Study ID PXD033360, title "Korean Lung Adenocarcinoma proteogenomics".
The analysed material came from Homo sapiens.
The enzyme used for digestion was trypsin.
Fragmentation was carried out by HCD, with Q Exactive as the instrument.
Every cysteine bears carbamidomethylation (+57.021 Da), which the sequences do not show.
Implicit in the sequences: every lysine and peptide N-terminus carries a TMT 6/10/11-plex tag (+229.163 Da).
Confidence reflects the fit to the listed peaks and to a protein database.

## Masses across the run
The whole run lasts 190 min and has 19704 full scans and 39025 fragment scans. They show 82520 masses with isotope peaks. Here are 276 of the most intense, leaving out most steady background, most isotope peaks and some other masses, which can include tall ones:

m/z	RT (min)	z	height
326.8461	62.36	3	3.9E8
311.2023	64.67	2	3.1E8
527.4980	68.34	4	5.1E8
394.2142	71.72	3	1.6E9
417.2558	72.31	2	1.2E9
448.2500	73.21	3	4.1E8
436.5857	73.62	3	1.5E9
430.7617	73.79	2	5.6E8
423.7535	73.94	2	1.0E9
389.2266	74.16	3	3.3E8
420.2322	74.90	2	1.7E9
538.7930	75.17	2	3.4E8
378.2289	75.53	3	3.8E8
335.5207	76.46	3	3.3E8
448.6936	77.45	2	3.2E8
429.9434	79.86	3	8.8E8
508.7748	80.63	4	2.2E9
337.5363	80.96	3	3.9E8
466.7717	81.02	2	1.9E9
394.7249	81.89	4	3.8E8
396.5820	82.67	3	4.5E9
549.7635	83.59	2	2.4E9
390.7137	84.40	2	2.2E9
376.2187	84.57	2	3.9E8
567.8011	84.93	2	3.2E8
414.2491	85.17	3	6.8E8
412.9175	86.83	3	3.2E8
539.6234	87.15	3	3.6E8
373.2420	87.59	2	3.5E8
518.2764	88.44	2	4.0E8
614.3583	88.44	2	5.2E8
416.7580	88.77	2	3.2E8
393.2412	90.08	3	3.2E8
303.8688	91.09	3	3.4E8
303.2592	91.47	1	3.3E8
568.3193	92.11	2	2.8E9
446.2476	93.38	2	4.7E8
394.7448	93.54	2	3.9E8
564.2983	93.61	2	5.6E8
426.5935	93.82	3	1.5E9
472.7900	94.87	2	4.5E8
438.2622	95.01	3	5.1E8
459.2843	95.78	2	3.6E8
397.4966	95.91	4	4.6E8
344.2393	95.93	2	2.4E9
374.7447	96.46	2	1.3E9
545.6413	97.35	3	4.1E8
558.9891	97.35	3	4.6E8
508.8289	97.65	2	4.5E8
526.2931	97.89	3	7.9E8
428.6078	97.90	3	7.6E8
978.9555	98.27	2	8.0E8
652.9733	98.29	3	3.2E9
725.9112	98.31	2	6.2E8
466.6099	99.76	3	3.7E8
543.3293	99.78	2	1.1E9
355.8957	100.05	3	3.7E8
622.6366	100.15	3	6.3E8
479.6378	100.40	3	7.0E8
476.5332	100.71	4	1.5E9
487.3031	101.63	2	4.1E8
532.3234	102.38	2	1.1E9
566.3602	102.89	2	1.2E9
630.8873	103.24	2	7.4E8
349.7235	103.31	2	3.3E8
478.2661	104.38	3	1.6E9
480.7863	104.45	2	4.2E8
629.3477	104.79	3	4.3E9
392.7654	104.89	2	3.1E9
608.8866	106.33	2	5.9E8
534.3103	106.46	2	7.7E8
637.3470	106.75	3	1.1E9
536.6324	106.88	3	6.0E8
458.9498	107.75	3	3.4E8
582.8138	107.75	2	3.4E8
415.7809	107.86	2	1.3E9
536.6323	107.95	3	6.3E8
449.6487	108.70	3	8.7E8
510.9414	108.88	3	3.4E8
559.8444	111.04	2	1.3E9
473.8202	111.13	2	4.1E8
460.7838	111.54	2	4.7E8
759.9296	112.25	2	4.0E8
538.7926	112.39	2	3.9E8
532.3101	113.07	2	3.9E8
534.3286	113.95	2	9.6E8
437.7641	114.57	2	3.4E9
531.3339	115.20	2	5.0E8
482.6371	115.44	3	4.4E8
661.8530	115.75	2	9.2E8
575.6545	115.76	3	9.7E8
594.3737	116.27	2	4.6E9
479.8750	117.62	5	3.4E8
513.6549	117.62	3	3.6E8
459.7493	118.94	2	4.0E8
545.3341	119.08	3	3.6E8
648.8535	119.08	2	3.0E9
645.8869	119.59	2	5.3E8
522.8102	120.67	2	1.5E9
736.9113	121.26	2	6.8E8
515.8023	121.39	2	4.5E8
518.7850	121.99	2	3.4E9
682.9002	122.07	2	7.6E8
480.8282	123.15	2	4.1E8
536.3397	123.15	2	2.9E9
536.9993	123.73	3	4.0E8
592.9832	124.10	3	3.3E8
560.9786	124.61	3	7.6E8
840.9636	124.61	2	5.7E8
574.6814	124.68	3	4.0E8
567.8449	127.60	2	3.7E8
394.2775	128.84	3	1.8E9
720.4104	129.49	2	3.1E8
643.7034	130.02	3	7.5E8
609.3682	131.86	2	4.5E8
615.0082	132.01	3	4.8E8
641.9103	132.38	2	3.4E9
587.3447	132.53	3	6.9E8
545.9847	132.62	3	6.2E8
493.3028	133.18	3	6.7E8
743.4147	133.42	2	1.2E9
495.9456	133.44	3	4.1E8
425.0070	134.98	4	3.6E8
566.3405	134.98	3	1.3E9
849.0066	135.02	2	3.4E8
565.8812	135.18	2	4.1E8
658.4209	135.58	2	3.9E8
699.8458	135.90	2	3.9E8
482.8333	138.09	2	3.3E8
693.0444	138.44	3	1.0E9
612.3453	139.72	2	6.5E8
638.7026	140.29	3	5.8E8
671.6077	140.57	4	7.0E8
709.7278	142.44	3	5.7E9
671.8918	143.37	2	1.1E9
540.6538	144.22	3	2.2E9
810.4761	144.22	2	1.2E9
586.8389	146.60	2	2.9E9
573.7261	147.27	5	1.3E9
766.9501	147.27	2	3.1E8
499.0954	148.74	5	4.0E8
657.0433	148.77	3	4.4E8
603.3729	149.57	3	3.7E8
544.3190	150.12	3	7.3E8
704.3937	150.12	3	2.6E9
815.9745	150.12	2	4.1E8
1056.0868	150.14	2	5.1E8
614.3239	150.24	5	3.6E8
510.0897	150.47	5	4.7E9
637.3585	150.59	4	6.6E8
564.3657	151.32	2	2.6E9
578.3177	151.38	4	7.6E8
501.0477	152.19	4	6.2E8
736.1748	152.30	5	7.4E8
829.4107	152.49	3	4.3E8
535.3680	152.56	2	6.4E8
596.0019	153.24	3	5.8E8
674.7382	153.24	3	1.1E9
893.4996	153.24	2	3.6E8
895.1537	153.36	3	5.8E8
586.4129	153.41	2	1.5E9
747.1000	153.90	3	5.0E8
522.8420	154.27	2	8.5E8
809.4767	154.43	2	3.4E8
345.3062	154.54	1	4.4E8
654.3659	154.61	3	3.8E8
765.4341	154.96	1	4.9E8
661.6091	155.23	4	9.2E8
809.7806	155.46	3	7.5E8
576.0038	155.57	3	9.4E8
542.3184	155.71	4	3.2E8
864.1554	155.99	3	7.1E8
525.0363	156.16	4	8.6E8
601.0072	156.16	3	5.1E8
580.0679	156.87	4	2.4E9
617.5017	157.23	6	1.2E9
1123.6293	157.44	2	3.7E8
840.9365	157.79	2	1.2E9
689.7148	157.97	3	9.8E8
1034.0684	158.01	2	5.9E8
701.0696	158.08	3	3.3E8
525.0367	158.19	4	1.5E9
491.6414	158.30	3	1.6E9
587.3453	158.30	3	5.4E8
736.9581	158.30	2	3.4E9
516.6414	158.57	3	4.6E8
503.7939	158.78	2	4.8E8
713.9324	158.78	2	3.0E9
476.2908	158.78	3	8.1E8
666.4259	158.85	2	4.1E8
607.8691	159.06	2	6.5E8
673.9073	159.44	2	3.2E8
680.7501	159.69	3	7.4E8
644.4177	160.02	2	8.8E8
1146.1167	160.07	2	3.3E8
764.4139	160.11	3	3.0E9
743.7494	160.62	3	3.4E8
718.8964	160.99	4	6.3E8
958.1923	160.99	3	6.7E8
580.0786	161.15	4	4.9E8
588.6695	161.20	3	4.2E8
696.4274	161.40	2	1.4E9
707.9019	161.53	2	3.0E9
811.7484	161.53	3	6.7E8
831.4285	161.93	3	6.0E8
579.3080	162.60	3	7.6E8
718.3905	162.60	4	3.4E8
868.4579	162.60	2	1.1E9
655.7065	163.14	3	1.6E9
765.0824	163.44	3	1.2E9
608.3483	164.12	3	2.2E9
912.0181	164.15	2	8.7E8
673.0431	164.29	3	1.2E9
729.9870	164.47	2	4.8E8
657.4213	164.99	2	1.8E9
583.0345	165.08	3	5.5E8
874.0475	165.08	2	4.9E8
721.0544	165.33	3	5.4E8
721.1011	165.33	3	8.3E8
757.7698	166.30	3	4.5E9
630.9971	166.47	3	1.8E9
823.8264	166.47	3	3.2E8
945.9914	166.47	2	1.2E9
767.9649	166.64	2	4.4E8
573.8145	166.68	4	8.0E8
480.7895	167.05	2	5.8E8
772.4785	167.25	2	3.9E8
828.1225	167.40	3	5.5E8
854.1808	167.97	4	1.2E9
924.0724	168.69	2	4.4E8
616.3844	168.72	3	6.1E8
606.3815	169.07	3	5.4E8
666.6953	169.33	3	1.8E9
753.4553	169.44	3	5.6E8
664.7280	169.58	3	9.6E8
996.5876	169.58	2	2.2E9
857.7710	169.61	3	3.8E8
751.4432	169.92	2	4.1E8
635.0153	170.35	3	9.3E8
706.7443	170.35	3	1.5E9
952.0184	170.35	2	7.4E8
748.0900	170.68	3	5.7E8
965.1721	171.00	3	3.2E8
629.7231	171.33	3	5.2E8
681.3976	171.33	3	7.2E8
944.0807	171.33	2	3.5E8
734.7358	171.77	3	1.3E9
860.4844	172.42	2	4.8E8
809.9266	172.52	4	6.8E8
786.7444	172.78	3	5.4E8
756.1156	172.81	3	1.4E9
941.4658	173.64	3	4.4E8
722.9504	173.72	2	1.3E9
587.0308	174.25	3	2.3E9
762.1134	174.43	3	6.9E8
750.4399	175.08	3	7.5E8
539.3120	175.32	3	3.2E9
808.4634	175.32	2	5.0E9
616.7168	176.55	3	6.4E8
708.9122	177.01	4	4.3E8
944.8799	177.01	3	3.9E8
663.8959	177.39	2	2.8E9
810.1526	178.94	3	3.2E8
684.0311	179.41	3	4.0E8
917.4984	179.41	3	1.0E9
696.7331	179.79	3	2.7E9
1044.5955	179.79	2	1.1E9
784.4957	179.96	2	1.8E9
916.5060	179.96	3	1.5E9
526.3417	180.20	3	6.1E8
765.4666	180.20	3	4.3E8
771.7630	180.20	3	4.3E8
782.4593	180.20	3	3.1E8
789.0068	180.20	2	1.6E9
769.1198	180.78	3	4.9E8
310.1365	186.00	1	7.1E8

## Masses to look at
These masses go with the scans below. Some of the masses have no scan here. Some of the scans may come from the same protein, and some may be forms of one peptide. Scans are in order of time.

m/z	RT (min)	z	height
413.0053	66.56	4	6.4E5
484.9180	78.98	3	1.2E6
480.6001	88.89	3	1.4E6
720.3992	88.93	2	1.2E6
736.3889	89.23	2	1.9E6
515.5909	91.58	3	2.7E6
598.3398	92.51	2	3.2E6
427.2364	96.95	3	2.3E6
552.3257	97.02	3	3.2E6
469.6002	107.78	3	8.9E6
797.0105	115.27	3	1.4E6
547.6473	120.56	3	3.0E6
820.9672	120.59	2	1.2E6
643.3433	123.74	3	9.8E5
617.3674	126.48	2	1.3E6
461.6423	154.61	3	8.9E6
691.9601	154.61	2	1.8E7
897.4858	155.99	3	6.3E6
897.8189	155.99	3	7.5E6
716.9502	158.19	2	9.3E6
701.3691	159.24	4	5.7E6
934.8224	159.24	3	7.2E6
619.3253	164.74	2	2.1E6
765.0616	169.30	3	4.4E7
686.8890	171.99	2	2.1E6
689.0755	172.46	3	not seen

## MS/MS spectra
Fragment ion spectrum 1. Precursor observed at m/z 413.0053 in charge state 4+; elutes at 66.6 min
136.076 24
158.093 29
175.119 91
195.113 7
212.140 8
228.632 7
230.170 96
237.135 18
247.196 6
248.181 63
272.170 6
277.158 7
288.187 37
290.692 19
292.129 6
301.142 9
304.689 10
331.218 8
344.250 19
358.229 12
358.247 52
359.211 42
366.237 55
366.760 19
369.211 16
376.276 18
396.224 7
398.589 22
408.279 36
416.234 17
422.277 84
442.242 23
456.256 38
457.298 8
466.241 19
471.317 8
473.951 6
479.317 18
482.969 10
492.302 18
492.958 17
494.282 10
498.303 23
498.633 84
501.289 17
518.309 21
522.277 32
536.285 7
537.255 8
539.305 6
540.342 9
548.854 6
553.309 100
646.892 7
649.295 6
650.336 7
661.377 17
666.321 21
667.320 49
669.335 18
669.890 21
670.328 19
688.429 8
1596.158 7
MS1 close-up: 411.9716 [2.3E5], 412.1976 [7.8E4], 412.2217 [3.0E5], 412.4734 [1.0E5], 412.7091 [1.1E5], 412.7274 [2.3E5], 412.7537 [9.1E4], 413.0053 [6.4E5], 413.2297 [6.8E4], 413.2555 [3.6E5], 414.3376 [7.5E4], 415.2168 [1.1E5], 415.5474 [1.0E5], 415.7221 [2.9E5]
Likeliest peptide: QKQPRPPPSR (firm, 98%)
Source protein: Adipocyte enhancer-binding protein 1 (AEBP1, Q8IUX7)
Annotation: 175.119 -> y1, 456.256 -> y4, 228.632 -> y4(2+), 553.309 -> y5, 277.158 -> y5(2+), 358.229 -> b1, 358.247 -> b2(2+), 422.277 -> b3(2+), 548.854 -> b5(2+), 366.237 -> b5(3+), 398.589 -> b6(3+), 492.302 -> b9(3+), 158.093 -> y1-NH3, 536.285 -> y5-NH3, 540.342 -> b5-NH3(2+), 230.170 -> whole tag

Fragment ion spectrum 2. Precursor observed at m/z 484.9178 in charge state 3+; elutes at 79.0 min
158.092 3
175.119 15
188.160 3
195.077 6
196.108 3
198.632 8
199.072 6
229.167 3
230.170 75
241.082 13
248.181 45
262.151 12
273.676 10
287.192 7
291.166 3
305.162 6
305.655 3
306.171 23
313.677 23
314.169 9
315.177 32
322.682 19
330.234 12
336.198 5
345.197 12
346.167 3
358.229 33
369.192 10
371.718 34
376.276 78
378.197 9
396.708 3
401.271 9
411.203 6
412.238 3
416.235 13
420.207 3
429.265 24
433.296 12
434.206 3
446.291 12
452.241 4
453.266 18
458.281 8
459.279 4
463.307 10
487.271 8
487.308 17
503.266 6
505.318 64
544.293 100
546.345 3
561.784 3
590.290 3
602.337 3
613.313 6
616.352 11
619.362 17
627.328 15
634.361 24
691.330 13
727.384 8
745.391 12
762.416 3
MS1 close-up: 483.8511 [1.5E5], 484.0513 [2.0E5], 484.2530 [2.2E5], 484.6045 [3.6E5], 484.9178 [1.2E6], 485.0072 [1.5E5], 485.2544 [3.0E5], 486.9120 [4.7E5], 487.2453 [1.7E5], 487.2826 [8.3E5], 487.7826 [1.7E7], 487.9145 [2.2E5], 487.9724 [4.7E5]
Likeliest peptide: QADM[+15.9949]QEEK (firm, 99%)
Source protein: Puromycin-sensitive aminopeptidase (NPEPPS, P55786)
Annotation: 376.276 -> y1, 505.318 -> y2, 634.361 -> y3, 762.416 -> y4, 358.229 -> b1, 429.265 -> b2, 544.293 -> b3, 691.330 -> b4, 487.308 -> y2-H2O, 616.352 -> y3-H2O, 745.391 -> y4-NH3, 412.238 -> b2-NH3, 627.328 -> b4-CH4SO, 330.234 -> a1, 401.271 -> a2, 230.170 -> whole tag

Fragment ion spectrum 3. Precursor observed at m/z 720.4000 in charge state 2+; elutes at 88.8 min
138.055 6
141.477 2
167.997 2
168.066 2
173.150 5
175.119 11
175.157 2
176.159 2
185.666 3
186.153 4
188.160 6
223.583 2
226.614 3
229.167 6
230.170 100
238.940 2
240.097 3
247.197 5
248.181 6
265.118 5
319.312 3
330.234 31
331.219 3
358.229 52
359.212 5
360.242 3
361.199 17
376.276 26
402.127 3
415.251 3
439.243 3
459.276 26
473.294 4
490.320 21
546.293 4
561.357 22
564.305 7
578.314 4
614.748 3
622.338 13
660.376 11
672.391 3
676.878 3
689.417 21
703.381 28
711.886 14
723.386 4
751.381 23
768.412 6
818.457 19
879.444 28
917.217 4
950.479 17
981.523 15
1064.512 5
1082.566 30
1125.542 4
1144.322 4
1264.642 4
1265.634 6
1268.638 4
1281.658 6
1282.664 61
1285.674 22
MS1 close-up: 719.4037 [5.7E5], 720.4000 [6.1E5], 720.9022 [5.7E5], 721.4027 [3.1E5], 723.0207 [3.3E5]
Likeliest peptide: QTYEQANK (firm, 99%)
Source protein: Disks large homolog 3 (DLG3, Q92796)
Annotation: 376.276 -> y1, 490.320 -> y2, 561.357 -> y3, 689.417 -> y4, 818.457 -> y5, 981.523 -> y6, 1082.566 -> y7, 358.229 -> b1, 459.276 -> b2, 622.338 -> b3, 751.381 -> b4, 879.444 -> b5, 950.479 -> b6, 1064.512 -> b7, 473.294 -> y2-NH3, 672.391 -> y4-NH3, 330.234 -> a1, 723.386 -> a4, 711.886 -> prec-NH3(2+), 265.118 -> int(TY), 230.170 -> whole tag

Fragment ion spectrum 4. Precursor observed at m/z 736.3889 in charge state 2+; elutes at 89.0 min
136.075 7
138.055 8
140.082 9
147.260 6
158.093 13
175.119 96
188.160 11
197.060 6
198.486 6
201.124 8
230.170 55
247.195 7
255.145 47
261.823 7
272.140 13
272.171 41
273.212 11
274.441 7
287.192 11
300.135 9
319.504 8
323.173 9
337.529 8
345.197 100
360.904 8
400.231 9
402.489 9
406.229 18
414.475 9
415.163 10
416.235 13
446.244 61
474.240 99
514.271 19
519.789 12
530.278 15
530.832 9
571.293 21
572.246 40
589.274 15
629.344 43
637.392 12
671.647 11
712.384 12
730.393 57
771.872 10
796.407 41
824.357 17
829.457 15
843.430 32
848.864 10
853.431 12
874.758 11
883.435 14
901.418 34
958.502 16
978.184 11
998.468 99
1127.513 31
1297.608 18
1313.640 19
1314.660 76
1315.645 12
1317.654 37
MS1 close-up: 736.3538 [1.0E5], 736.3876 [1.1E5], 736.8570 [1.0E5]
Likeliest peptide: GENVTVENQPR (firm, 99%)
Source protein: Exocyst complex component 4 (EXOC4, Q96A65)
Annotation: 175.119 -> y1, 272.171 -> y2, 400.231 -> y3, 514.271 -> y4, 843.430 -> y7, 287.192 -> b1, 416.235 -> b2, 530.278 -> b3, 629.344 -> b4, 730.393 -> b5, 829.457 -> b6, 958.502 -> b7, 158.093 -> y1-NH3, 255.145 -> y2-NH3, 712.384 -> b5-H2O, 230.170 -> whole tag

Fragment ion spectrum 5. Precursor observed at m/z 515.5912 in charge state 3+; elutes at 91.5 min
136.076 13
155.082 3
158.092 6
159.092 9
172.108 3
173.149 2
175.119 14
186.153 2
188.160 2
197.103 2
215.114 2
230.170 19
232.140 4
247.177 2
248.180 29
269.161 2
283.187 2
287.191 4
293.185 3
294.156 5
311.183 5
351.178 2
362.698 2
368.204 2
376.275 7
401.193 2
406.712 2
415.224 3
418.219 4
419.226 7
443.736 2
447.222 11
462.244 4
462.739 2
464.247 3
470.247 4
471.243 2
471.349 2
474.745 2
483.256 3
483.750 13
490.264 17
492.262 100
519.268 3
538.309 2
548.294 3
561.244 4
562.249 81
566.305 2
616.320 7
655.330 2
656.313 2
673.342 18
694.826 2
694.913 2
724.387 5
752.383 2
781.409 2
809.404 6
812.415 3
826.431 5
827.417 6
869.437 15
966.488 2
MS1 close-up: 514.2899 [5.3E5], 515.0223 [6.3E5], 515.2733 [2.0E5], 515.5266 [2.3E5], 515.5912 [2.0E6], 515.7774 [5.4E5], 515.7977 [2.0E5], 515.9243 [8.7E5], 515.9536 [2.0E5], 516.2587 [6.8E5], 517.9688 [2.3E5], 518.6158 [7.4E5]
Likeliest peptide: GCDPGRGPTWGR (firm, 99%)
Source protein: MAP7 domain-containing protein 1 (MAP7D1, Q3KQU3)
Annotation: 175.119 -> y1, 232.140 -> y2, 418.219 -> y3, 519.268 -> y4, 616.320 -> y5, 673.342 -> y6, 415.224 -> y7(2+), 443.736 -> y8(2+), 492.262 -> y9(2+), 287.191 -> b1, 447.222 -> b2, 562.249 -> b3, 158.092 -> y1-NH3, 215.114 -> y2-NH3, 401.193 -> y3-NH3, 655.330 -> y6-H2O, 656.313 -> y6-NH3, 812.415 -> y7-NH3, 406.712 -> y7-NH3(2+), 869.437 -> y8-NH3, 966.488 -> y9-NH3, 483.256 -> y9-H2O(2+), 483.750 -> y9-NH3(2+), 419.226 -> a2, 155.082 -> int(PG), 311.183 -> int(PGR), 368.204 -> int(PGRG), 566.305 -> int(PGRGPT), 159.092 -> imm W, 230.170 -> whole tag

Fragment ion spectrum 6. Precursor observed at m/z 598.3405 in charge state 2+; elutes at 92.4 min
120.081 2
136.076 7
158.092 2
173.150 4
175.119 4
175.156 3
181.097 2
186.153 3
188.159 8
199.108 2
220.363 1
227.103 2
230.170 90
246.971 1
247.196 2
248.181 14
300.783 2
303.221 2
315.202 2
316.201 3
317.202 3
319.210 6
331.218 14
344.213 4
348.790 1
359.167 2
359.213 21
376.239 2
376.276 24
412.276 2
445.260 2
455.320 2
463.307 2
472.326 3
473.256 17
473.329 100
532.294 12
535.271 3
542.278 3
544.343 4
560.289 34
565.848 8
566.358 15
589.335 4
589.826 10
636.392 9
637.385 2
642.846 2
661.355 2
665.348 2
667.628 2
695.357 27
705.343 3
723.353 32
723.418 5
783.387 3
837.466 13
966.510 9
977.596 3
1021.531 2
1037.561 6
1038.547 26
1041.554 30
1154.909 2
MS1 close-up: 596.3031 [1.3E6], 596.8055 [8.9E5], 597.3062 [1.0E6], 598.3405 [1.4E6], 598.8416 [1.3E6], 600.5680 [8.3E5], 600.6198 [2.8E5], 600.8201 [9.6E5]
Likeliest peptide: DGASYPK (tentative, 50%)
Source protein: Microtubule organization protein AKNA (AKNA, Q7Z591), if the peptide is right
Annotation: 376.276 -> y1, 473.329 -> y2, 636.392 -> y3, 723.418 -> y4, 473.256 -> b3, 560.289 -> b4, 723.353 -> b5, 455.320 -> y2-H2O, 542.278 -> b4-H2O, 705.343 -> b5-H2O, 317.202 -> a1, 445.260 -> a3, 532.294 -> a4, 695.357 -> a5, 589.335 -> prec-H2O(2+), 589.826 -> prec-NH3(2+), 136.076 -> imm Y, 230.170 -> whole tag

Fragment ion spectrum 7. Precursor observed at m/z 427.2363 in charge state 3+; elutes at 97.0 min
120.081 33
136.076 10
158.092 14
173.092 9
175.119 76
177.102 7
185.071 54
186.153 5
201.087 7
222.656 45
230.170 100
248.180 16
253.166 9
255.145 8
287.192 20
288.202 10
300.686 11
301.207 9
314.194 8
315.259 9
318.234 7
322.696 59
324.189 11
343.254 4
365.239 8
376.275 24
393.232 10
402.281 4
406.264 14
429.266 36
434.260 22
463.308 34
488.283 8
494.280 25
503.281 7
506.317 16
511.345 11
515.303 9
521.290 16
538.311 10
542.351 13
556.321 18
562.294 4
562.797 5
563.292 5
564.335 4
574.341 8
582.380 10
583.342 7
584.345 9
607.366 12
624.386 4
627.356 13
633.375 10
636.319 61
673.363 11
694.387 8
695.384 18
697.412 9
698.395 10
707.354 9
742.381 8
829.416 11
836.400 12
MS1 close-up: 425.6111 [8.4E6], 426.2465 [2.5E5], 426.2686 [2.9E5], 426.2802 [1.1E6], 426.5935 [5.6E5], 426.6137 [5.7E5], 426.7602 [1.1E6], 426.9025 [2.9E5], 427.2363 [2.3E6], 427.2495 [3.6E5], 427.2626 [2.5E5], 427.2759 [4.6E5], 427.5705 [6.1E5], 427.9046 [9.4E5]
Likeliest peptide: GFSDAEIRR (firm, 99%)
Source protein: Chromodomain-helicase-DNA-binding protein 1 (CHD1, O14646)
Annotation: 175.119 -> y1, 222.656 -> y3(2+), 322.696 -> y5(2+), 287.192 -> b1, 434.260 -> b2, 521.290 -> b3, 636.319 -> b4, 707.354 -> b5, 836.400 -> b6, 158.092 -> y1-NH3, 314.194 -> y2-NH3, 556.321 -> y4-NH3, 627.356 -> y5-NH3, 742.381 -> y6-NH3, 829.416 -> y7-NH3, 503.281 -> b3-H2O, 406.264 -> a2, 173.092 -> int(AE-CO), 201.087 -> int(AE), 120.081 -> imm F, 230.170 -> whole tag

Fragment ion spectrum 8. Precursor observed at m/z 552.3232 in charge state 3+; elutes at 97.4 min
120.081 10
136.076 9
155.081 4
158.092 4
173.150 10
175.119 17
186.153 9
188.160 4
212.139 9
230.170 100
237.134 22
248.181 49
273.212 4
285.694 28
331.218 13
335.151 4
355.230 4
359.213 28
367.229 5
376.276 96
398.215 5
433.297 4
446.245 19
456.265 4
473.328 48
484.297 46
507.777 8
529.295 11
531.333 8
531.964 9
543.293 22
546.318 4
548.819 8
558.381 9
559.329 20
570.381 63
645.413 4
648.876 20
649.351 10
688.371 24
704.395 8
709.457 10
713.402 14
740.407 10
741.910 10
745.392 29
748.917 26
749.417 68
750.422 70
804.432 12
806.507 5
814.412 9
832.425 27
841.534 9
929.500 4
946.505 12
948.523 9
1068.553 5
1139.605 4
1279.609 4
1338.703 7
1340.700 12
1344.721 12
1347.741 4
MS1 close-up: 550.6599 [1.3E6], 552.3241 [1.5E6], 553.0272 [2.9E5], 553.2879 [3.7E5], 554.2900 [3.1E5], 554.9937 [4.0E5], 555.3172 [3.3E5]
Likeliest peptide: ESLEGSPRPPK (firm, 99%)
Source protein: Adipocyte enhancer-binding protein 1 (AEBP1, Q8IUX7)
Annotation: 376.276 -> y1, 473.328 -> y2, 570.381 -> y3, 285.694 -> y3(2+), 484.297 -> y7(2+), 548.819 -> y8(2+), 648.876 -> y10(2+), 359.213 -> b1, 446.245 -> b2, 559.329 -> b3, 688.371 -> b4, 745.392 -> b5, 832.425 -> b6, 543.293 -> b8(2+), 709.457 -> y4-NH3, 355.230 -> y4-NH3(2+), 806.507 -> y5-NH3, 814.412 -> b6-H2O, 1068.553 -> b8-NH3, 331.218 -> a1, 531.333 -> a3, 804.432 -> a6, 546.318 -> prec-H2O(3+), 398.215 -> int(GSPR), 230.170 -> whole tag

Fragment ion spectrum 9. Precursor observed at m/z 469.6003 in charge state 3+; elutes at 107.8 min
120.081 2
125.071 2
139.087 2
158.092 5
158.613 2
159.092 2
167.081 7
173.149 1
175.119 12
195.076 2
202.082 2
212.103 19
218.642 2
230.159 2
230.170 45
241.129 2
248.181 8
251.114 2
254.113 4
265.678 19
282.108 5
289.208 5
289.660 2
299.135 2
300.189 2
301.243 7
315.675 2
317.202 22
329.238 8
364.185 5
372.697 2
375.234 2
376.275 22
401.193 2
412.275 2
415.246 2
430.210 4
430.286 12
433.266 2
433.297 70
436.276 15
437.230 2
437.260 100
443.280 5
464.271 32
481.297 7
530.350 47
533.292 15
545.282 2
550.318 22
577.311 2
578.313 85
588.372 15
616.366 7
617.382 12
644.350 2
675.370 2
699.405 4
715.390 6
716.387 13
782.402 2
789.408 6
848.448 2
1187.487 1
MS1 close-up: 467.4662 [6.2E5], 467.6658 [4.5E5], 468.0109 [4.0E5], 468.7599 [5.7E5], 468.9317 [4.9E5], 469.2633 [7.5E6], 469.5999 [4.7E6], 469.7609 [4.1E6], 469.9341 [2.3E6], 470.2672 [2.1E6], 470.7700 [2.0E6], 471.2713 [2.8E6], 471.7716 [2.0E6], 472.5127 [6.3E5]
Likeliest peptide: SFNPNSPGK with an M+1 precursor (firm, 99%)
Source protein: Serum paraoxonase/arylesterase 1 (PON1, P27169)
Annotation: 376.275 -> y1, 433.297 -> y2, 530.350 -> y3, 265.678 -> y3(2+), 617.382 -> y4, 317.202 -> b1, 464.271 -> b2, 578.313 -> b3, 675.370 -> b4, 789.408 -> b5, 300.189 -> y4-H2O(2+), 289.208 -> a1, 436.276 -> a2, 550.318 -> a3, 202.082 -> int(NS), 212.103 -> int(NP), 299.135 -> int(PNS), 120.081 -> imm F, 230.170 -> whole tag

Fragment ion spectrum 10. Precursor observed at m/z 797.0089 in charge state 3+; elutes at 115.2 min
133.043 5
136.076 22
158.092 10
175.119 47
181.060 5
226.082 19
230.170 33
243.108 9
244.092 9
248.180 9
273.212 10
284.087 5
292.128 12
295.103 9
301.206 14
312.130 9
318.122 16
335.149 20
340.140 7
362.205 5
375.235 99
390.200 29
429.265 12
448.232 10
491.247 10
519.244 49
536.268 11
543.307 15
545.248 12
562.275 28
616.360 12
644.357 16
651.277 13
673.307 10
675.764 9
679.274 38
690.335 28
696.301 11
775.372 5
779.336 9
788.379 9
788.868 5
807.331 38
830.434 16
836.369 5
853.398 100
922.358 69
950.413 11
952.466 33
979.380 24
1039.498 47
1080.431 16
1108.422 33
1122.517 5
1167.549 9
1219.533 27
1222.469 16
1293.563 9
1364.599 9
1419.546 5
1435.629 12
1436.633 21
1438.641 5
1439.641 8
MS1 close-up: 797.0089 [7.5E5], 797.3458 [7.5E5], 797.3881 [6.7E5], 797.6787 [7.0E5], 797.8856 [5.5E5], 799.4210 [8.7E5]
Likeliest peptide: CECQDGENQSVYQNLCR (firm, 99%)
Source protein: Integrin beta-5 (ITGB5, P18084)
Annotation: 175.119 -> y1, 335.149 -> y2, 448.232 -> y3, 562.275 -> y4, 690.335 -> y5, 853.398 -> y6, 952.466 -> y7, 1039.498 -> y8, 1167.549 -> y9, 390.200 -> b1, 519.244 -> b2, 679.274 -> b3, 807.331 -> b4, 922.358 -> b5, 979.380 -> b6, 1108.422 -> b7, 1222.469 -> b8, 158.092 -> y1-NH3, 318.122 -> y2-NH3, 545.248 -> y4-NH3, 673.307 -> y5-NH3, 836.369 -> y6-NH3, 1419.546 -> b10-H2O, 362.205 -> a1, 491.247 -> a2, 651.277 -> a3, 779.336 -> a4, 1080.431 -> a7, 243.108 -> int(NQ), 244.092 -> int(QD), 292.128 -> int(YQ), 133.043 -> imm C(cam), 136.076 -> imm Y, 230.170 -> whole tag

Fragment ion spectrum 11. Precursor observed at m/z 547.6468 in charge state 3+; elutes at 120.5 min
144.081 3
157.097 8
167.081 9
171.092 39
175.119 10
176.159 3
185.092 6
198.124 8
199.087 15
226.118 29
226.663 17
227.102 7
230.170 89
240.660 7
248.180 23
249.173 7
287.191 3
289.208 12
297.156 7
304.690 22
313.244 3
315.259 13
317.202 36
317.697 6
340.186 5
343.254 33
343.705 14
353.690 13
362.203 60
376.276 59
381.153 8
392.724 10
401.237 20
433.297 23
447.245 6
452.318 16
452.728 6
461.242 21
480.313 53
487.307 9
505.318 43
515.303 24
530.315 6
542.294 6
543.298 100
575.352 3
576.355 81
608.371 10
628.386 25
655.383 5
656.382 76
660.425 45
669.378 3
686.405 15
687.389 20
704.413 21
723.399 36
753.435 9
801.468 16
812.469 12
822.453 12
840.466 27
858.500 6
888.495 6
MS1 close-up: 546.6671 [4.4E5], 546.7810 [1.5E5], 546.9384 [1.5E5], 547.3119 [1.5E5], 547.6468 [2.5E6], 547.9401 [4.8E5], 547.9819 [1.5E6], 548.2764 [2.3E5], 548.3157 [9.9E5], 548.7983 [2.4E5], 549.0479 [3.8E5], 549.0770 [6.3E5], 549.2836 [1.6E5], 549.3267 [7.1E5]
Likeliest peptide: SPELPSPQAEK (firm, 99%)
Source protein: Mitochondrial disaggregase (CLPB, Q9H078)
Annotation: 376.276 -> y1, 505.318 -> y2, 576.355 -> y3, 704.413 -> y4, 801.468 -> y5, 401.237 -> y5(2+), 888.495 -> y6, 317.202 -> b1, 543.298 -> b3, 656.382 -> b4, 753.435 -> b5, 840.466 -> b6, 487.307 -> y2-H2O, 686.405 -> y4-H2O, 687.389 -> y4-NH3, 343.705 -> y4-H2O(2+), 392.724 -> y5-NH3(2+), 822.453 -> b6-H2O, 289.208 -> a1, 515.303 -> a3, 628.386 -> a4, 812.469 -> a6, 157.097 -> int(PS-CO), 167.081 -> int(PS-H2O), 185.092 -> int(PS), 198.124 -> int(PQ-CO), 226.118 -> int(PQ), 227.102 -> int(PE), 297.156 -> int(PQA), 340.186 -> int(PEL), 230.170 -> whole tag

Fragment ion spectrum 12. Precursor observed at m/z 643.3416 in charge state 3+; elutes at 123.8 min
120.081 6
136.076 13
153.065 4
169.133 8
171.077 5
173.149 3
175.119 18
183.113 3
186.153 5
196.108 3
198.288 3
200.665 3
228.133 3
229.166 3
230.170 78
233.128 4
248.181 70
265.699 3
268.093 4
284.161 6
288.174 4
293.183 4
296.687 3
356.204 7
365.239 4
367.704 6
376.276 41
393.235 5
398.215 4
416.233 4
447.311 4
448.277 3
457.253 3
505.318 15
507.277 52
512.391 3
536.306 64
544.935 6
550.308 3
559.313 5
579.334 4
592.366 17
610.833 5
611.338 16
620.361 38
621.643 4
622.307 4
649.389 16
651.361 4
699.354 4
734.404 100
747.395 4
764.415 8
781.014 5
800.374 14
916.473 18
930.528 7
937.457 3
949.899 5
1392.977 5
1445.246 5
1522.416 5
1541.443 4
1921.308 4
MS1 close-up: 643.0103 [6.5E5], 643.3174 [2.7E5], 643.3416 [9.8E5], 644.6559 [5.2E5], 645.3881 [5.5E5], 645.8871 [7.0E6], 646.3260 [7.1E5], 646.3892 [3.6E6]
Likeliest peptide: YNINPVSM[+15.9949]DICK (firm, 99%)
Source protein: Alpha-aminoadipic semialdehyde synthase, mitochondrial (AASS, Q9UDR5)
Annotation: 376.276 -> y1, 536.306 -> y2, 649.389 -> y3, 764.415 -> y4, 393.235 -> b1, 507.277 -> b2, 620.361 -> b3, 734.404 -> b4, 930.528 -> b6, 747.395 -> y4-NH3, 365.239 -> a1, 592.366 -> a3, 228.133 -> int(NI), 284.161 -> int(PVS), 136.076 -> imm Y, 230.170 -> whole tag

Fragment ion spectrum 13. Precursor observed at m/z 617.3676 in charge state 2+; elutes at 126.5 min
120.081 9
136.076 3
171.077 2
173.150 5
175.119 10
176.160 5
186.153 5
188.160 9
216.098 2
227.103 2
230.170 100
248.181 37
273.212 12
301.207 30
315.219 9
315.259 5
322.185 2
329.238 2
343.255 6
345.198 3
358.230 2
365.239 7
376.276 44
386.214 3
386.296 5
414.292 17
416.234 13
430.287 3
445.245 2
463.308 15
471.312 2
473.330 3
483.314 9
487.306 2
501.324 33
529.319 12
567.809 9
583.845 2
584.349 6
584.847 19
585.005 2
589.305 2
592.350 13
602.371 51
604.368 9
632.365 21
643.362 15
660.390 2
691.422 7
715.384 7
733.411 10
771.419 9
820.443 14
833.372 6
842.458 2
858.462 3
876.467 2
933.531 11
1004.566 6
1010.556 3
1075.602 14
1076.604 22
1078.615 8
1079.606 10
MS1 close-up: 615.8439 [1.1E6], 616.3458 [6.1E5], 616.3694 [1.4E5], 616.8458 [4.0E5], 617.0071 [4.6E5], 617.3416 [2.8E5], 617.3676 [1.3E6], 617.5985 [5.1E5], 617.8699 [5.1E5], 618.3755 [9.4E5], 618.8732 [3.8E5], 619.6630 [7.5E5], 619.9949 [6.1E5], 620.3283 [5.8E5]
Likeliest peptide: ALSMPEK (firm, 98%)
Source protein: F-box only protein 7 (FBXO7, Q9Y3I1)
Annotation: 376.276 -> y1, 602.371 -> y3, 733.411 -> y4, 820.443 -> y5, 933.531 -> y6, 301.207 -> b1, 414.292 -> b2, 501.324 -> b3, 632.365 -> b4, 858.462 -> b6, 487.306 -> y2-H2O, 483.314 -> b3-H2O, 273.212 -> a1, 386.296 -> a2, 473.330 -> a3, 604.368 -> a4, 230.170 -> whole tag

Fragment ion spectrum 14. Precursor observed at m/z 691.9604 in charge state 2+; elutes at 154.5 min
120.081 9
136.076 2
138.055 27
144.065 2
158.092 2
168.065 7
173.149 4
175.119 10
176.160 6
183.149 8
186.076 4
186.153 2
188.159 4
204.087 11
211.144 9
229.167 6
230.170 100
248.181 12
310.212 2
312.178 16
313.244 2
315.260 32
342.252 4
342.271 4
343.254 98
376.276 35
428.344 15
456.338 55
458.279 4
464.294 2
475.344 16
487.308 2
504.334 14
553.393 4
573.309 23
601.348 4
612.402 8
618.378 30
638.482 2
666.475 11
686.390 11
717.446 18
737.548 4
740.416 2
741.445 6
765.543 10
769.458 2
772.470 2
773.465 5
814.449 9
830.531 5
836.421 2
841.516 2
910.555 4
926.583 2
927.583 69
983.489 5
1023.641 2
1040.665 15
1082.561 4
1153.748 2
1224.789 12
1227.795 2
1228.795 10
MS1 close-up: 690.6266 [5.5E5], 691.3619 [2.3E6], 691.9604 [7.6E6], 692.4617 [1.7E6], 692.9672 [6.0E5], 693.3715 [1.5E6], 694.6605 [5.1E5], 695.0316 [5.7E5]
Likeliest peptide: LLPLVNQK (firm, 99%)
Source protein: Ester hydrolase C11orf54 (C11orf54, Q9H0W9)
Annotation: 376.276 -> y1, 504.334 -> y2, 618.378 -> y3, 717.446 -> y4, 830.531 -> y5, 927.583 -> y6, 464.294 -> y6(2+), 1040.665 -> y7, 343.254 -> b1, 456.338 -> b2, 553.393 -> b3, 666.475 -> b4, 765.543 -> b5, 487.308 -> y2-NH3, 601.348 -> y3-NH3, 910.555 -> y6-NH3, 1023.641 -> y7-NH3, 315.260 -> a1, 428.344 -> a2, 638.482 -> a4, 737.548 -> a5, 183.149 -> int(LP-CO), 211.144 -> int(LP), 310.212 -> int(PLV), 230.170 -> whole tag

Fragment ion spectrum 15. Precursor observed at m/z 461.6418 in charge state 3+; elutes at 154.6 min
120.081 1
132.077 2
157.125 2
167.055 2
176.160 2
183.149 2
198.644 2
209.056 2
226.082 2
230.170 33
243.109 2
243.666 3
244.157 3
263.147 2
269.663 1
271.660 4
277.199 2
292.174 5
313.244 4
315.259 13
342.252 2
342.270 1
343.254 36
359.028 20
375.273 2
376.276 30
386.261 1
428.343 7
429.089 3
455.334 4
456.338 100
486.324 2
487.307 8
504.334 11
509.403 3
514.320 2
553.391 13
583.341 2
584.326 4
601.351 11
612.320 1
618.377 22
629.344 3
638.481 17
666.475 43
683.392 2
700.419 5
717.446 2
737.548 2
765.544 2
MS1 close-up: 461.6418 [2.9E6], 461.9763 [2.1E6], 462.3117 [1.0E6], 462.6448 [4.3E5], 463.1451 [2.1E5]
Same neutral mass as scan 14, at another charge and at about the same time. Shared peaks include that scan's b2, b3, b4, b5, y1, y2, y3 and y4.
Likeliest peptide: LLPLVNQK (firm, 99%)
Source protein: Ester hydrolase C11orf54 (C11orf54, Q9H0W9)
Annotation: 376.276 -> y1, 504.334 -> y2, 618.377 -> y3, 717.446 -> y4, 343.254 -> b1, 456.338 -> b2, 553.391 -> b3, 666.475 -> b4, 765.544 -> b5, 486.324 -> y2-H2O, 487.307 -> y2-NH3, 244.157 -> y2-NH3(2+), 601.351 -> y3-NH3, 700.419 -> y4-NH3, 315.259 -> a1, 428.343 -> a2, 638.481 -> a4, 737.548 -> a5, 243.109 -> int(NQ), 230.170 -> whole tag

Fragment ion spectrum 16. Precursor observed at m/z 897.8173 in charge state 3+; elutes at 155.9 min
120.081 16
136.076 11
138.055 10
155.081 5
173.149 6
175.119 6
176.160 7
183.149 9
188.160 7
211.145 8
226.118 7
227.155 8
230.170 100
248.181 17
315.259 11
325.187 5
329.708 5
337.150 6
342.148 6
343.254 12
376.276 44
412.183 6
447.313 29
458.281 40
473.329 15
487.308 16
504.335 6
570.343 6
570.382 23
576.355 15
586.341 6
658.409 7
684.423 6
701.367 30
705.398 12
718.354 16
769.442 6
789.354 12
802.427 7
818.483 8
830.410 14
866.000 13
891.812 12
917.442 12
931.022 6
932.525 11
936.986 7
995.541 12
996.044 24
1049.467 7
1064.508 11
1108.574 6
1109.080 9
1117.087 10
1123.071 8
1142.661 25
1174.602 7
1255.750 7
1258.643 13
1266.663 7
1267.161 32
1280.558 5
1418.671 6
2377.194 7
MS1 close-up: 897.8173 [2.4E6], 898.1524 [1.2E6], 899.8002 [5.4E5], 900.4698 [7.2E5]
Likeliest peptide: LDQDESFSQRLPLNIEEAK with an M+1 precursor (firm, 99%)
Source protein: Apoptotic protease-activating factor 1 (APAF1, O14727)
Annotation: 376.276 -> y1, 447.313 -> y2, 576.355 -> y3, 705.398 -> y4, 818.483 -> y5, 932.525 -> y6, 1142.661 -> y8, 1255.750 -> y9, 931.022 -> y14(2+), 995.541 -> y15(2+), 1117.087 -> y17(2+), 1174.602 -> y18(2+), 343.254 -> b1, 458.281 -> b2, 586.341 -> b3, 701.367 -> b4, 830.410 -> b5, 917.442 -> b6, 1064.508 -> b7, 718.354 -> b10(2+), 936.986 -> b14(2+), 1108.574 -> y17-NH3(2+), 1418.671 -> b10-NH3, 315.259 -> a1, 891.812 -> prec-NH3(3+), 183.149 -> int(LP-CO), 211.145 -> int(LP), 325.187 -> int(PLN), 120.081 -> imm F, 230.170 -> whole tag, 996.044 -> y15(2+) iso1, 1109.080 -> y17-NH3(2+) iso1

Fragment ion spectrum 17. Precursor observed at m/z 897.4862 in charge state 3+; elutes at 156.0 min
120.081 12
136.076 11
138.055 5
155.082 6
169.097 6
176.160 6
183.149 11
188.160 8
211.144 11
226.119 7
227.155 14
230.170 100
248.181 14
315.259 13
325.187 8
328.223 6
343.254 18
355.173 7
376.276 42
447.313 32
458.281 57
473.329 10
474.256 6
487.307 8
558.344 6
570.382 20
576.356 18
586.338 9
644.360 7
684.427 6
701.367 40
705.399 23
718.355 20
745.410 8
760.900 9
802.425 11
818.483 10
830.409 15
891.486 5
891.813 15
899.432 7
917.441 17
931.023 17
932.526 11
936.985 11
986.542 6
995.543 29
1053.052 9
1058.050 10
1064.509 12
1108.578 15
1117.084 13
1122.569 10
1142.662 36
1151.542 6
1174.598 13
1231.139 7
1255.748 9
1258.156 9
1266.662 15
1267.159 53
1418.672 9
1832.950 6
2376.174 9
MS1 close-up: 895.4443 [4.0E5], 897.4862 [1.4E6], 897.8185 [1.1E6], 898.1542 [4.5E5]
Likeliest peptide: LDQDESFSQRLPLNIEEAK (firm, 99%)
Source protein: Apoptotic protease-activating factor 1 (APAF1, O14727)
Annotation: 376.276 -> y1, 447.313 -> y2, 576.356 -> y3, 705.399 -> y4, 818.483 -> y5, 932.526 -> y6, 1142.662 -> y8, 1255.748 -> y9, 931.023 -> y14(2+), 995.543 -> y15(2+), 1053.052 -> y16(2+), 1117.084 -> y17(2+), 1174.598 -> y18(2+), 343.254 -> b1, 458.281 -> b2, 586.338 -> b3, 701.367 -> b4, 830.409 -> b5, 917.441 -> b6, 1064.509 -> b7, 1151.542 -> b8, 718.355 -> b10(2+), 936.985 -> b14(2+), 1058.050 -> b16(2+), 1122.569 -> b17(2+), 986.542 -> y15-H2O(2+), 1108.578 -> y17-NH3(2+), 899.432 -> b6-H2O, 1418.672 -> b10-NH3, 315.259 -> a1, 558.344 -> a3, 891.486 -> prec-H2O(3+), 891.813 -> prec-NH3(3+), 183.149 -> int(LP-CO), 211.144 -> int(LP), 325.187 -> int(PLN), 120.081 -> imm F, 230.170 -> whole tag

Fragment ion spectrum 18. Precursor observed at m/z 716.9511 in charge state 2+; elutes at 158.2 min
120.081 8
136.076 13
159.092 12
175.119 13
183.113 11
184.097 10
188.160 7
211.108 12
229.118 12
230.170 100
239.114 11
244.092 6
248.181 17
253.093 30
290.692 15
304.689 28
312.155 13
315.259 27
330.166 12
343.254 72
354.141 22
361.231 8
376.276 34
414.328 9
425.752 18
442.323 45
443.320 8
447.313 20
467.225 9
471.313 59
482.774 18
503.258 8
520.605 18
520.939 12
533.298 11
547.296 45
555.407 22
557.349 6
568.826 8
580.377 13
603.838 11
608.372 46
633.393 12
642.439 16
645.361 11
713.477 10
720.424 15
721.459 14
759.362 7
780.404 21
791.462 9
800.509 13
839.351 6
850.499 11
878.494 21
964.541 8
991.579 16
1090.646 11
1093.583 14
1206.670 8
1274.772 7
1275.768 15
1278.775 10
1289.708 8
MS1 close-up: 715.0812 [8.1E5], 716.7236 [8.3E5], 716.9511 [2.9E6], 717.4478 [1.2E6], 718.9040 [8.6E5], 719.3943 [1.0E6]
Likeliest peptide: LVISASWAK (firm, 99%)
Source protein: Exocyst complex component 4 (EXOC4, Q96A65)
Annotation: 376.276 -> y1, 447.313 -> y2, 633.393 -> y3, 720.424 -> y4, 791.462 -> y5, 878.494 -> y6, 991.579 -> y7, 1090.646 -> y8, 343.254 -> b1, 442.323 -> b2, 555.407 -> b3, 642.439 -> b4, 713.477 -> b5, 800.509 -> b6, 315.259 -> a1, 414.328 -> a2, 159.092 -> imm W, 230.170 -> whole tag

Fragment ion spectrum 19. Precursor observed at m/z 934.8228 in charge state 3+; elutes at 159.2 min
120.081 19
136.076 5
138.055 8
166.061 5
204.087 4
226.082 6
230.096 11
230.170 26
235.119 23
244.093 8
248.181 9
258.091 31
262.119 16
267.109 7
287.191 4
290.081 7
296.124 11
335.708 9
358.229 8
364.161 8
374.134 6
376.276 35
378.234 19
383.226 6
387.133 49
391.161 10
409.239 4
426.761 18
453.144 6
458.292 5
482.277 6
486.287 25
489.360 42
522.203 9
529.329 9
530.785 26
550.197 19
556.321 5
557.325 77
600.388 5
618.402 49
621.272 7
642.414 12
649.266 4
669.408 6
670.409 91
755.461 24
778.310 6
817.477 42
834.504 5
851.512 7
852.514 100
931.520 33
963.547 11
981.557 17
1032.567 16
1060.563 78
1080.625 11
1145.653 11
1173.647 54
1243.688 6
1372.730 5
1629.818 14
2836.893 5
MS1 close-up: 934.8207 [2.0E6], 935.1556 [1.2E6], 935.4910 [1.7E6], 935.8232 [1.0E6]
Likeliest peptide: GAQAIFNELPCEYVEPHELK (firm, 99%)
Source protein: Alpha-aminoadipic semialdehyde synthase, mitochondrial (AASS, Q9UDR5)
Annotation: 376.276 -> y1, 489.360 -> y2, 618.402 -> y3, 755.461 -> y4, 378.234 -> y4(2+), 852.514 -> y5, 426.761 -> y5(2+), 981.557 -> y6, 1080.625 -> y7, 1243.688 -> y8, 1372.730 -> y9, 1629.818 -> y11, 287.191 -> b1, 358.229 -> b2, 486.287 -> b3, 557.325 -> b4, 670.409 -> b5, 817.477 -> b6, 931.520 -> b7, 1060.563 -> b8, 1173.647 -> b9, 600.388 -> y3-H2O, 834.504 -> y5-H2O, 963.547 -> y6-H2O, 482.277 -> y6-H2O(2+), 458.292 -> a3, 529.329 -> a4, 642.414 -> a5, 1032.567 -> a8, 1145.653 -> a9, 226.082 -> int(NE-H2O), 230.096 -> int(PC-CO), 235.119 -> int(PH), 244.093 -> int(NE), 258.091 -> int(PC), 262.119 -> int(FN), 267.109 -> int(HE), 290.081 -> int(CE), 364.161 -> int(EPH), 387.133 -> int(PCE), 391.161 -> int(FNE), 453.144 -> int(CEY), 550.197 -> int(PCEY), 649.266 -> int(PCEYV), 778.310 -> int(PCEYVE), 120.081 -> imm F, 136.076 -> imm Y, 230.170 -> whole tag

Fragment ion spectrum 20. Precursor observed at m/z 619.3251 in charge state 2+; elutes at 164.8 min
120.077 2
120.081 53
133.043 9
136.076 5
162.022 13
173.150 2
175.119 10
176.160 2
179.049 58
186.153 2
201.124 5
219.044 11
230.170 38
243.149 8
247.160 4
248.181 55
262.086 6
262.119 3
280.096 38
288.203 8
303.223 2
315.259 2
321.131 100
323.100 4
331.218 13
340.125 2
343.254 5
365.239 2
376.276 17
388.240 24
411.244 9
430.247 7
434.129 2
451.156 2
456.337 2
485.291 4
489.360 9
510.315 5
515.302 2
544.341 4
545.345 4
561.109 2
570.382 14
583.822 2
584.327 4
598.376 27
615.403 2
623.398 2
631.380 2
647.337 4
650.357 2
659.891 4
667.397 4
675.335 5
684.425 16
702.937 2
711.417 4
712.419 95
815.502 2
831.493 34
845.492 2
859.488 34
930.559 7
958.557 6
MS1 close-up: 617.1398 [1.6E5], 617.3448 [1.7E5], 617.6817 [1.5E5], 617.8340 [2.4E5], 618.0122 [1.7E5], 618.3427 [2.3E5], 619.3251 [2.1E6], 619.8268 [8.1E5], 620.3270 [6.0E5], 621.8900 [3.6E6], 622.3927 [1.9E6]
Likeliest peptide: TGPLNFVTC (firm, 99%)
Source protein: Ester hydrolase C11orf54 (C11orf54, Q9H0W9)
Annotation: 179.049 -> y1, 280.096 -> y2, 331.218 -> b1, 388.240 -> b2, 485.291 -> b3, 598.376 -> b4, 712.419 -> b5, 859.488 -> b6, 958.557 -> b7, 262.086 -> y2-H2O, 303.223 -> a1, 570.382 -> a4, 684.425 -> a5, 831.493 -> a6, 930.559 -> a7, 201.124 -> int(VT), 262.119 -> int(NF), 120.081 -> imm F, 133.043 -> imm C(cam), 230.170 -> whole tag

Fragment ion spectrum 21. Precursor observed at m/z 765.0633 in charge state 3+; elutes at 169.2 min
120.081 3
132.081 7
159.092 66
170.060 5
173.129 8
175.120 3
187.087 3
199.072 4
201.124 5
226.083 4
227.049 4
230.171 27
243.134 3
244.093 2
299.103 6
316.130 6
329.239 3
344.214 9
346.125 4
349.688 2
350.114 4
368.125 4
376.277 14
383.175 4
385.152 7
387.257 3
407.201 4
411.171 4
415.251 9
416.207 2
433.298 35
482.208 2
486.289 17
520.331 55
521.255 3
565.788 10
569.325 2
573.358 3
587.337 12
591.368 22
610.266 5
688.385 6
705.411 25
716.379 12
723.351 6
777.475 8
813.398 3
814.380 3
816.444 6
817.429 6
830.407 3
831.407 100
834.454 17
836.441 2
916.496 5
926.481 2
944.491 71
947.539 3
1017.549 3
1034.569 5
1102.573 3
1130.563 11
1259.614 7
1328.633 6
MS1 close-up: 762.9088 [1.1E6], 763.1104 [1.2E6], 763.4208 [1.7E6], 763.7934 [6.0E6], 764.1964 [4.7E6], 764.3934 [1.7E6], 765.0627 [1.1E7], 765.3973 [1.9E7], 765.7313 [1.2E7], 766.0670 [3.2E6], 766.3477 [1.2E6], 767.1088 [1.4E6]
Likeliest peptide: NAATEDLWESLENASGK (firm, 99%)
Source protein: Puromycin-sensitive aminopeptidase (NPEPPS, P55786)
Annotation: 376.277 -> y1, 433.298 -> y2, 520.331 -> y3, 591.368 -> y4, 705.411 -> y5, 834.454 -> y6, 947.539 -> y7, 1034.569 -> y8, 344.214 -> b1, 415.251 -> b2, 486.289 -> b3, 587.337 -> b4, 716.379 -> b5, 831.407 -> b6, 944.491 -> b7, 1130.563 -> b8, 1259.614 -> b9, 573.358 -> y4-H2O, 688.385 -> y5-NH3, 816.444 -> y6-H2O, 817.429 -> y6-NH3, 1017.549 -> y8-NH3, 569.325 -> b4-H2O, 813.398 -> b6-H2O, 814.380 -> b6-NH3, 926.481 -> b7-H2O, 1328.633 -> b10-H2O, 387.257 -> a2, 916.496 -> a7, 1102.573 -> a8, 173.129 -> int(SL-CO), 201.124 -> int(SL), 226.083 -> int(EN-H2O), 243.134 -> int(LE), 244.093 -> int(EN), 316.130 -> int(WE), 346.125 -> int(TED), 159.092 -> imm W, 230.171 -> whole tag

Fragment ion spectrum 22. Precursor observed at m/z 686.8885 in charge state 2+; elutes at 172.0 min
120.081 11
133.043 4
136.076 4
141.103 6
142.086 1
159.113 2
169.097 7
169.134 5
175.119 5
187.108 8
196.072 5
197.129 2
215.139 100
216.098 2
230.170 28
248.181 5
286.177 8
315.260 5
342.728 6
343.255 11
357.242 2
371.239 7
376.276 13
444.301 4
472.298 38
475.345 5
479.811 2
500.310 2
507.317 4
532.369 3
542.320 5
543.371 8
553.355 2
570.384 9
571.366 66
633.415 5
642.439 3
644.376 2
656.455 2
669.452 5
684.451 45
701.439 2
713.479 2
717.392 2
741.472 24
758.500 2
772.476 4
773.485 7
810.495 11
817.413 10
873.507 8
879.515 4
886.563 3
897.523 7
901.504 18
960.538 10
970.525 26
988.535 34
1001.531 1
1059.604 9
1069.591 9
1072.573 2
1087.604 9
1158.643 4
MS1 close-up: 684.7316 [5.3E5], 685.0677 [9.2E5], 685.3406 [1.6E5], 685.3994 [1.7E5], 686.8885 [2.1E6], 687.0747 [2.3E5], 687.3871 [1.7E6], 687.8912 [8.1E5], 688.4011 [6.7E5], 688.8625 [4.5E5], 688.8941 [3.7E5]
Likeliest peptide: LEVLGCSVAPV (firm, 99%)
Source protein: Adipocyte enhancer-binding protein 1 (AEBP1, Q8IUX7)
Annotation: 215.139 -> y2, 286.177 -> y3, 343.255 -> b1, 472.298 -> b2, 571.366 -> b3, 684.451 -> b4, 741.472 -> b5, 901.504 -> b6, 988.535 -> b7, 1087.604 -> b8, 1158.643 -> b9, 197.129 -> y2-H2O, 553.355 -> b3-H2O, 970.525 -> b7-H2O, 1069.591 -> b8-H2O, 315.260 -> a1, 444.301 -> a2, 543.371 -> a3, 656.455 -> a4, 713.479 -> a5, 873.507 -> a6, 960.538 -> a7, 1059.604 -> a8, 141.103 -> int(AP-CO), 159.113 -> int(SV-CO), 169.097 -> int(AP), 187.108 -> int(SV), 133.043 -> imm C(cam), 230.170 -> whole tag

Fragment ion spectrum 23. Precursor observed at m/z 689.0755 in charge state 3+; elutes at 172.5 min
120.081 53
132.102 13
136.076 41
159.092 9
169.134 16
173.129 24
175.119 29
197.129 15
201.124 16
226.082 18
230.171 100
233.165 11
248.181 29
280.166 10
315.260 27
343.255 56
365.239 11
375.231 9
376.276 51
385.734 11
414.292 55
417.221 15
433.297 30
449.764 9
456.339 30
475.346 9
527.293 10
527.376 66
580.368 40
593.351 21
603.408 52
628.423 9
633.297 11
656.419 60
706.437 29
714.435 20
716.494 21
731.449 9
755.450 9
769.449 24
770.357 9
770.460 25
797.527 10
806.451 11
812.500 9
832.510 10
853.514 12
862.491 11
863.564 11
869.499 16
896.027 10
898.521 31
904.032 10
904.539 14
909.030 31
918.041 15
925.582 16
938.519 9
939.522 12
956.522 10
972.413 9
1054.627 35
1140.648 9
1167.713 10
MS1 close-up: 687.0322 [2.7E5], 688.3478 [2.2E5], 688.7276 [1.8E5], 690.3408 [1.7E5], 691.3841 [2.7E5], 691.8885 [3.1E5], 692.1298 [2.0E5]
Likeliest peptide: IALENQLEQLRPVTVL (firm, 99%)
Source protein: RalBP1-associated Eps domain-containing protein 2 (REPS2, Q8NFH8)
Annotation: 132.102 -> y1, 797.527 -> y7, 925.582 -> y8, 1054.627 -> y9, 1167.713 -> y10, 343.255 -> b1, 414.292 -> b2, 527.376 -> b3, 656.419 -> b4, 770.460 -> b5, 898.521 -> b6, 1140.648 -> b8, 769.449 -> b11(2+), 918.041 -> b14(2+), 909.030 -> b14-H2O(2+), 315.260 -> a1, 628.423 -> a4, 527.293 -> int(EQLR), 230.171 -> whole tag

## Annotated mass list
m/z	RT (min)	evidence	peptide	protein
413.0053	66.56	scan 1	QKQPRPPPSR	AEBP1
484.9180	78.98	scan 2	QADM[+15.9949]QEEK	NPEPPS
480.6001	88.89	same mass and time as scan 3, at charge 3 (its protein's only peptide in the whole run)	QTYEQANK	DLG3 (rests on one peptide)
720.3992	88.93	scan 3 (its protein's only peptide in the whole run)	QTYEQANK	DLG3 (rests on one peptide)
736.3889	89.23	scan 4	GENVTVENQPR	EXOC4
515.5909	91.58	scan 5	GCDPGRGPTWGR	MAP7D1
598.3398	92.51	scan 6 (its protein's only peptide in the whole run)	DGASYPK (uncertain)	AKNA, if the peptide is right (rests on one peptide)
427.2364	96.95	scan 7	GFSDAEIRR	CHD1
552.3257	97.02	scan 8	ESLEGSPRPPK	AEBP1
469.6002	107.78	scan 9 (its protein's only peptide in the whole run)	SFNPNSPGK with an M+1 precursor	PON1 (rests on one peptide)
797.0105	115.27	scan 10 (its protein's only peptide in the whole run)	CECQDGENQSVYQNLCR	ITGB5 (rests on one peptide)
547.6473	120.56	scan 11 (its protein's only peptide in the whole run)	SPELPSPQAEK	CLPB (rests on one peptide)
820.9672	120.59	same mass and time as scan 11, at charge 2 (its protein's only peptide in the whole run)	SPELPSPQAEK	CLPB (rests on one peptide)
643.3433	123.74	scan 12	YNINPVSM[+15.9949]DICK	AASS
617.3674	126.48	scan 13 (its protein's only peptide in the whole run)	ALSMPEK	FBXO7 (rests on one peptide)
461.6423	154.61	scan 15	LLPLVNQK	C11orf54
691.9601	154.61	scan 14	LLPLVNQK	C11orf54
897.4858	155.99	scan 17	LDQDESFSQRLPLNIEEAK	APAF1
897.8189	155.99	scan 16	LDQDESFSQRLPLNIEEAK with an M+1 precursor	APAF1
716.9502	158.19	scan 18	LVISASWAK	EXOC4
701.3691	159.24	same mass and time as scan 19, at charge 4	GAQAIFNELPCEYVEPHELK	AASS
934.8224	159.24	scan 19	GAQAIFNELPCEYVEPHELK	AASS
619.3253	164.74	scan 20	TGPLNFVTC	C11orf54
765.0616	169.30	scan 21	NAATEDLWESLENASGK	NPEPPS
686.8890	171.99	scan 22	LEVLGCSVAPV	AEBP1
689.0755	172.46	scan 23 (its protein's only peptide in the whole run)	IALENQLEQLRPVTVL	REPS2 (rests on one peptide)

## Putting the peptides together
- Scans 1, 8 and 22: 3 peptides of Adipocyte enhancer-binding protein 1 (AEBP1, Q8IUX7). These scans cover residues 108-118, 253-262 and 535-545 of its 1158 residues.
- Scans 2 and 21: 2 peptides of Puromycin-sensitive aminopeptidase (NPEPPS, P55786). These scans cover residues 472-488 and 769-776 of its 919 residues.
- Scans 4 and 18: 2 peptides of Exocyst complex component 4 (EXOC4, Q96A65). These scans cover residues 326-336 and 633-641 of its 974 residues.
- Scans 12 and 19: 2 peptides of Alpha-aminoadipic semialdehyde synthase, mitochondrial (AASS, Q9UDR5). These scans cover residues 230-249 and 524-535 of its 926 residues.
- Scans 14, 15 and 20: 2 peptides of Ester hydrolase C11orf54 (C11orf54, Q9H0W9). These scans cover residues 68-75 and 179-187 of its 315 residues.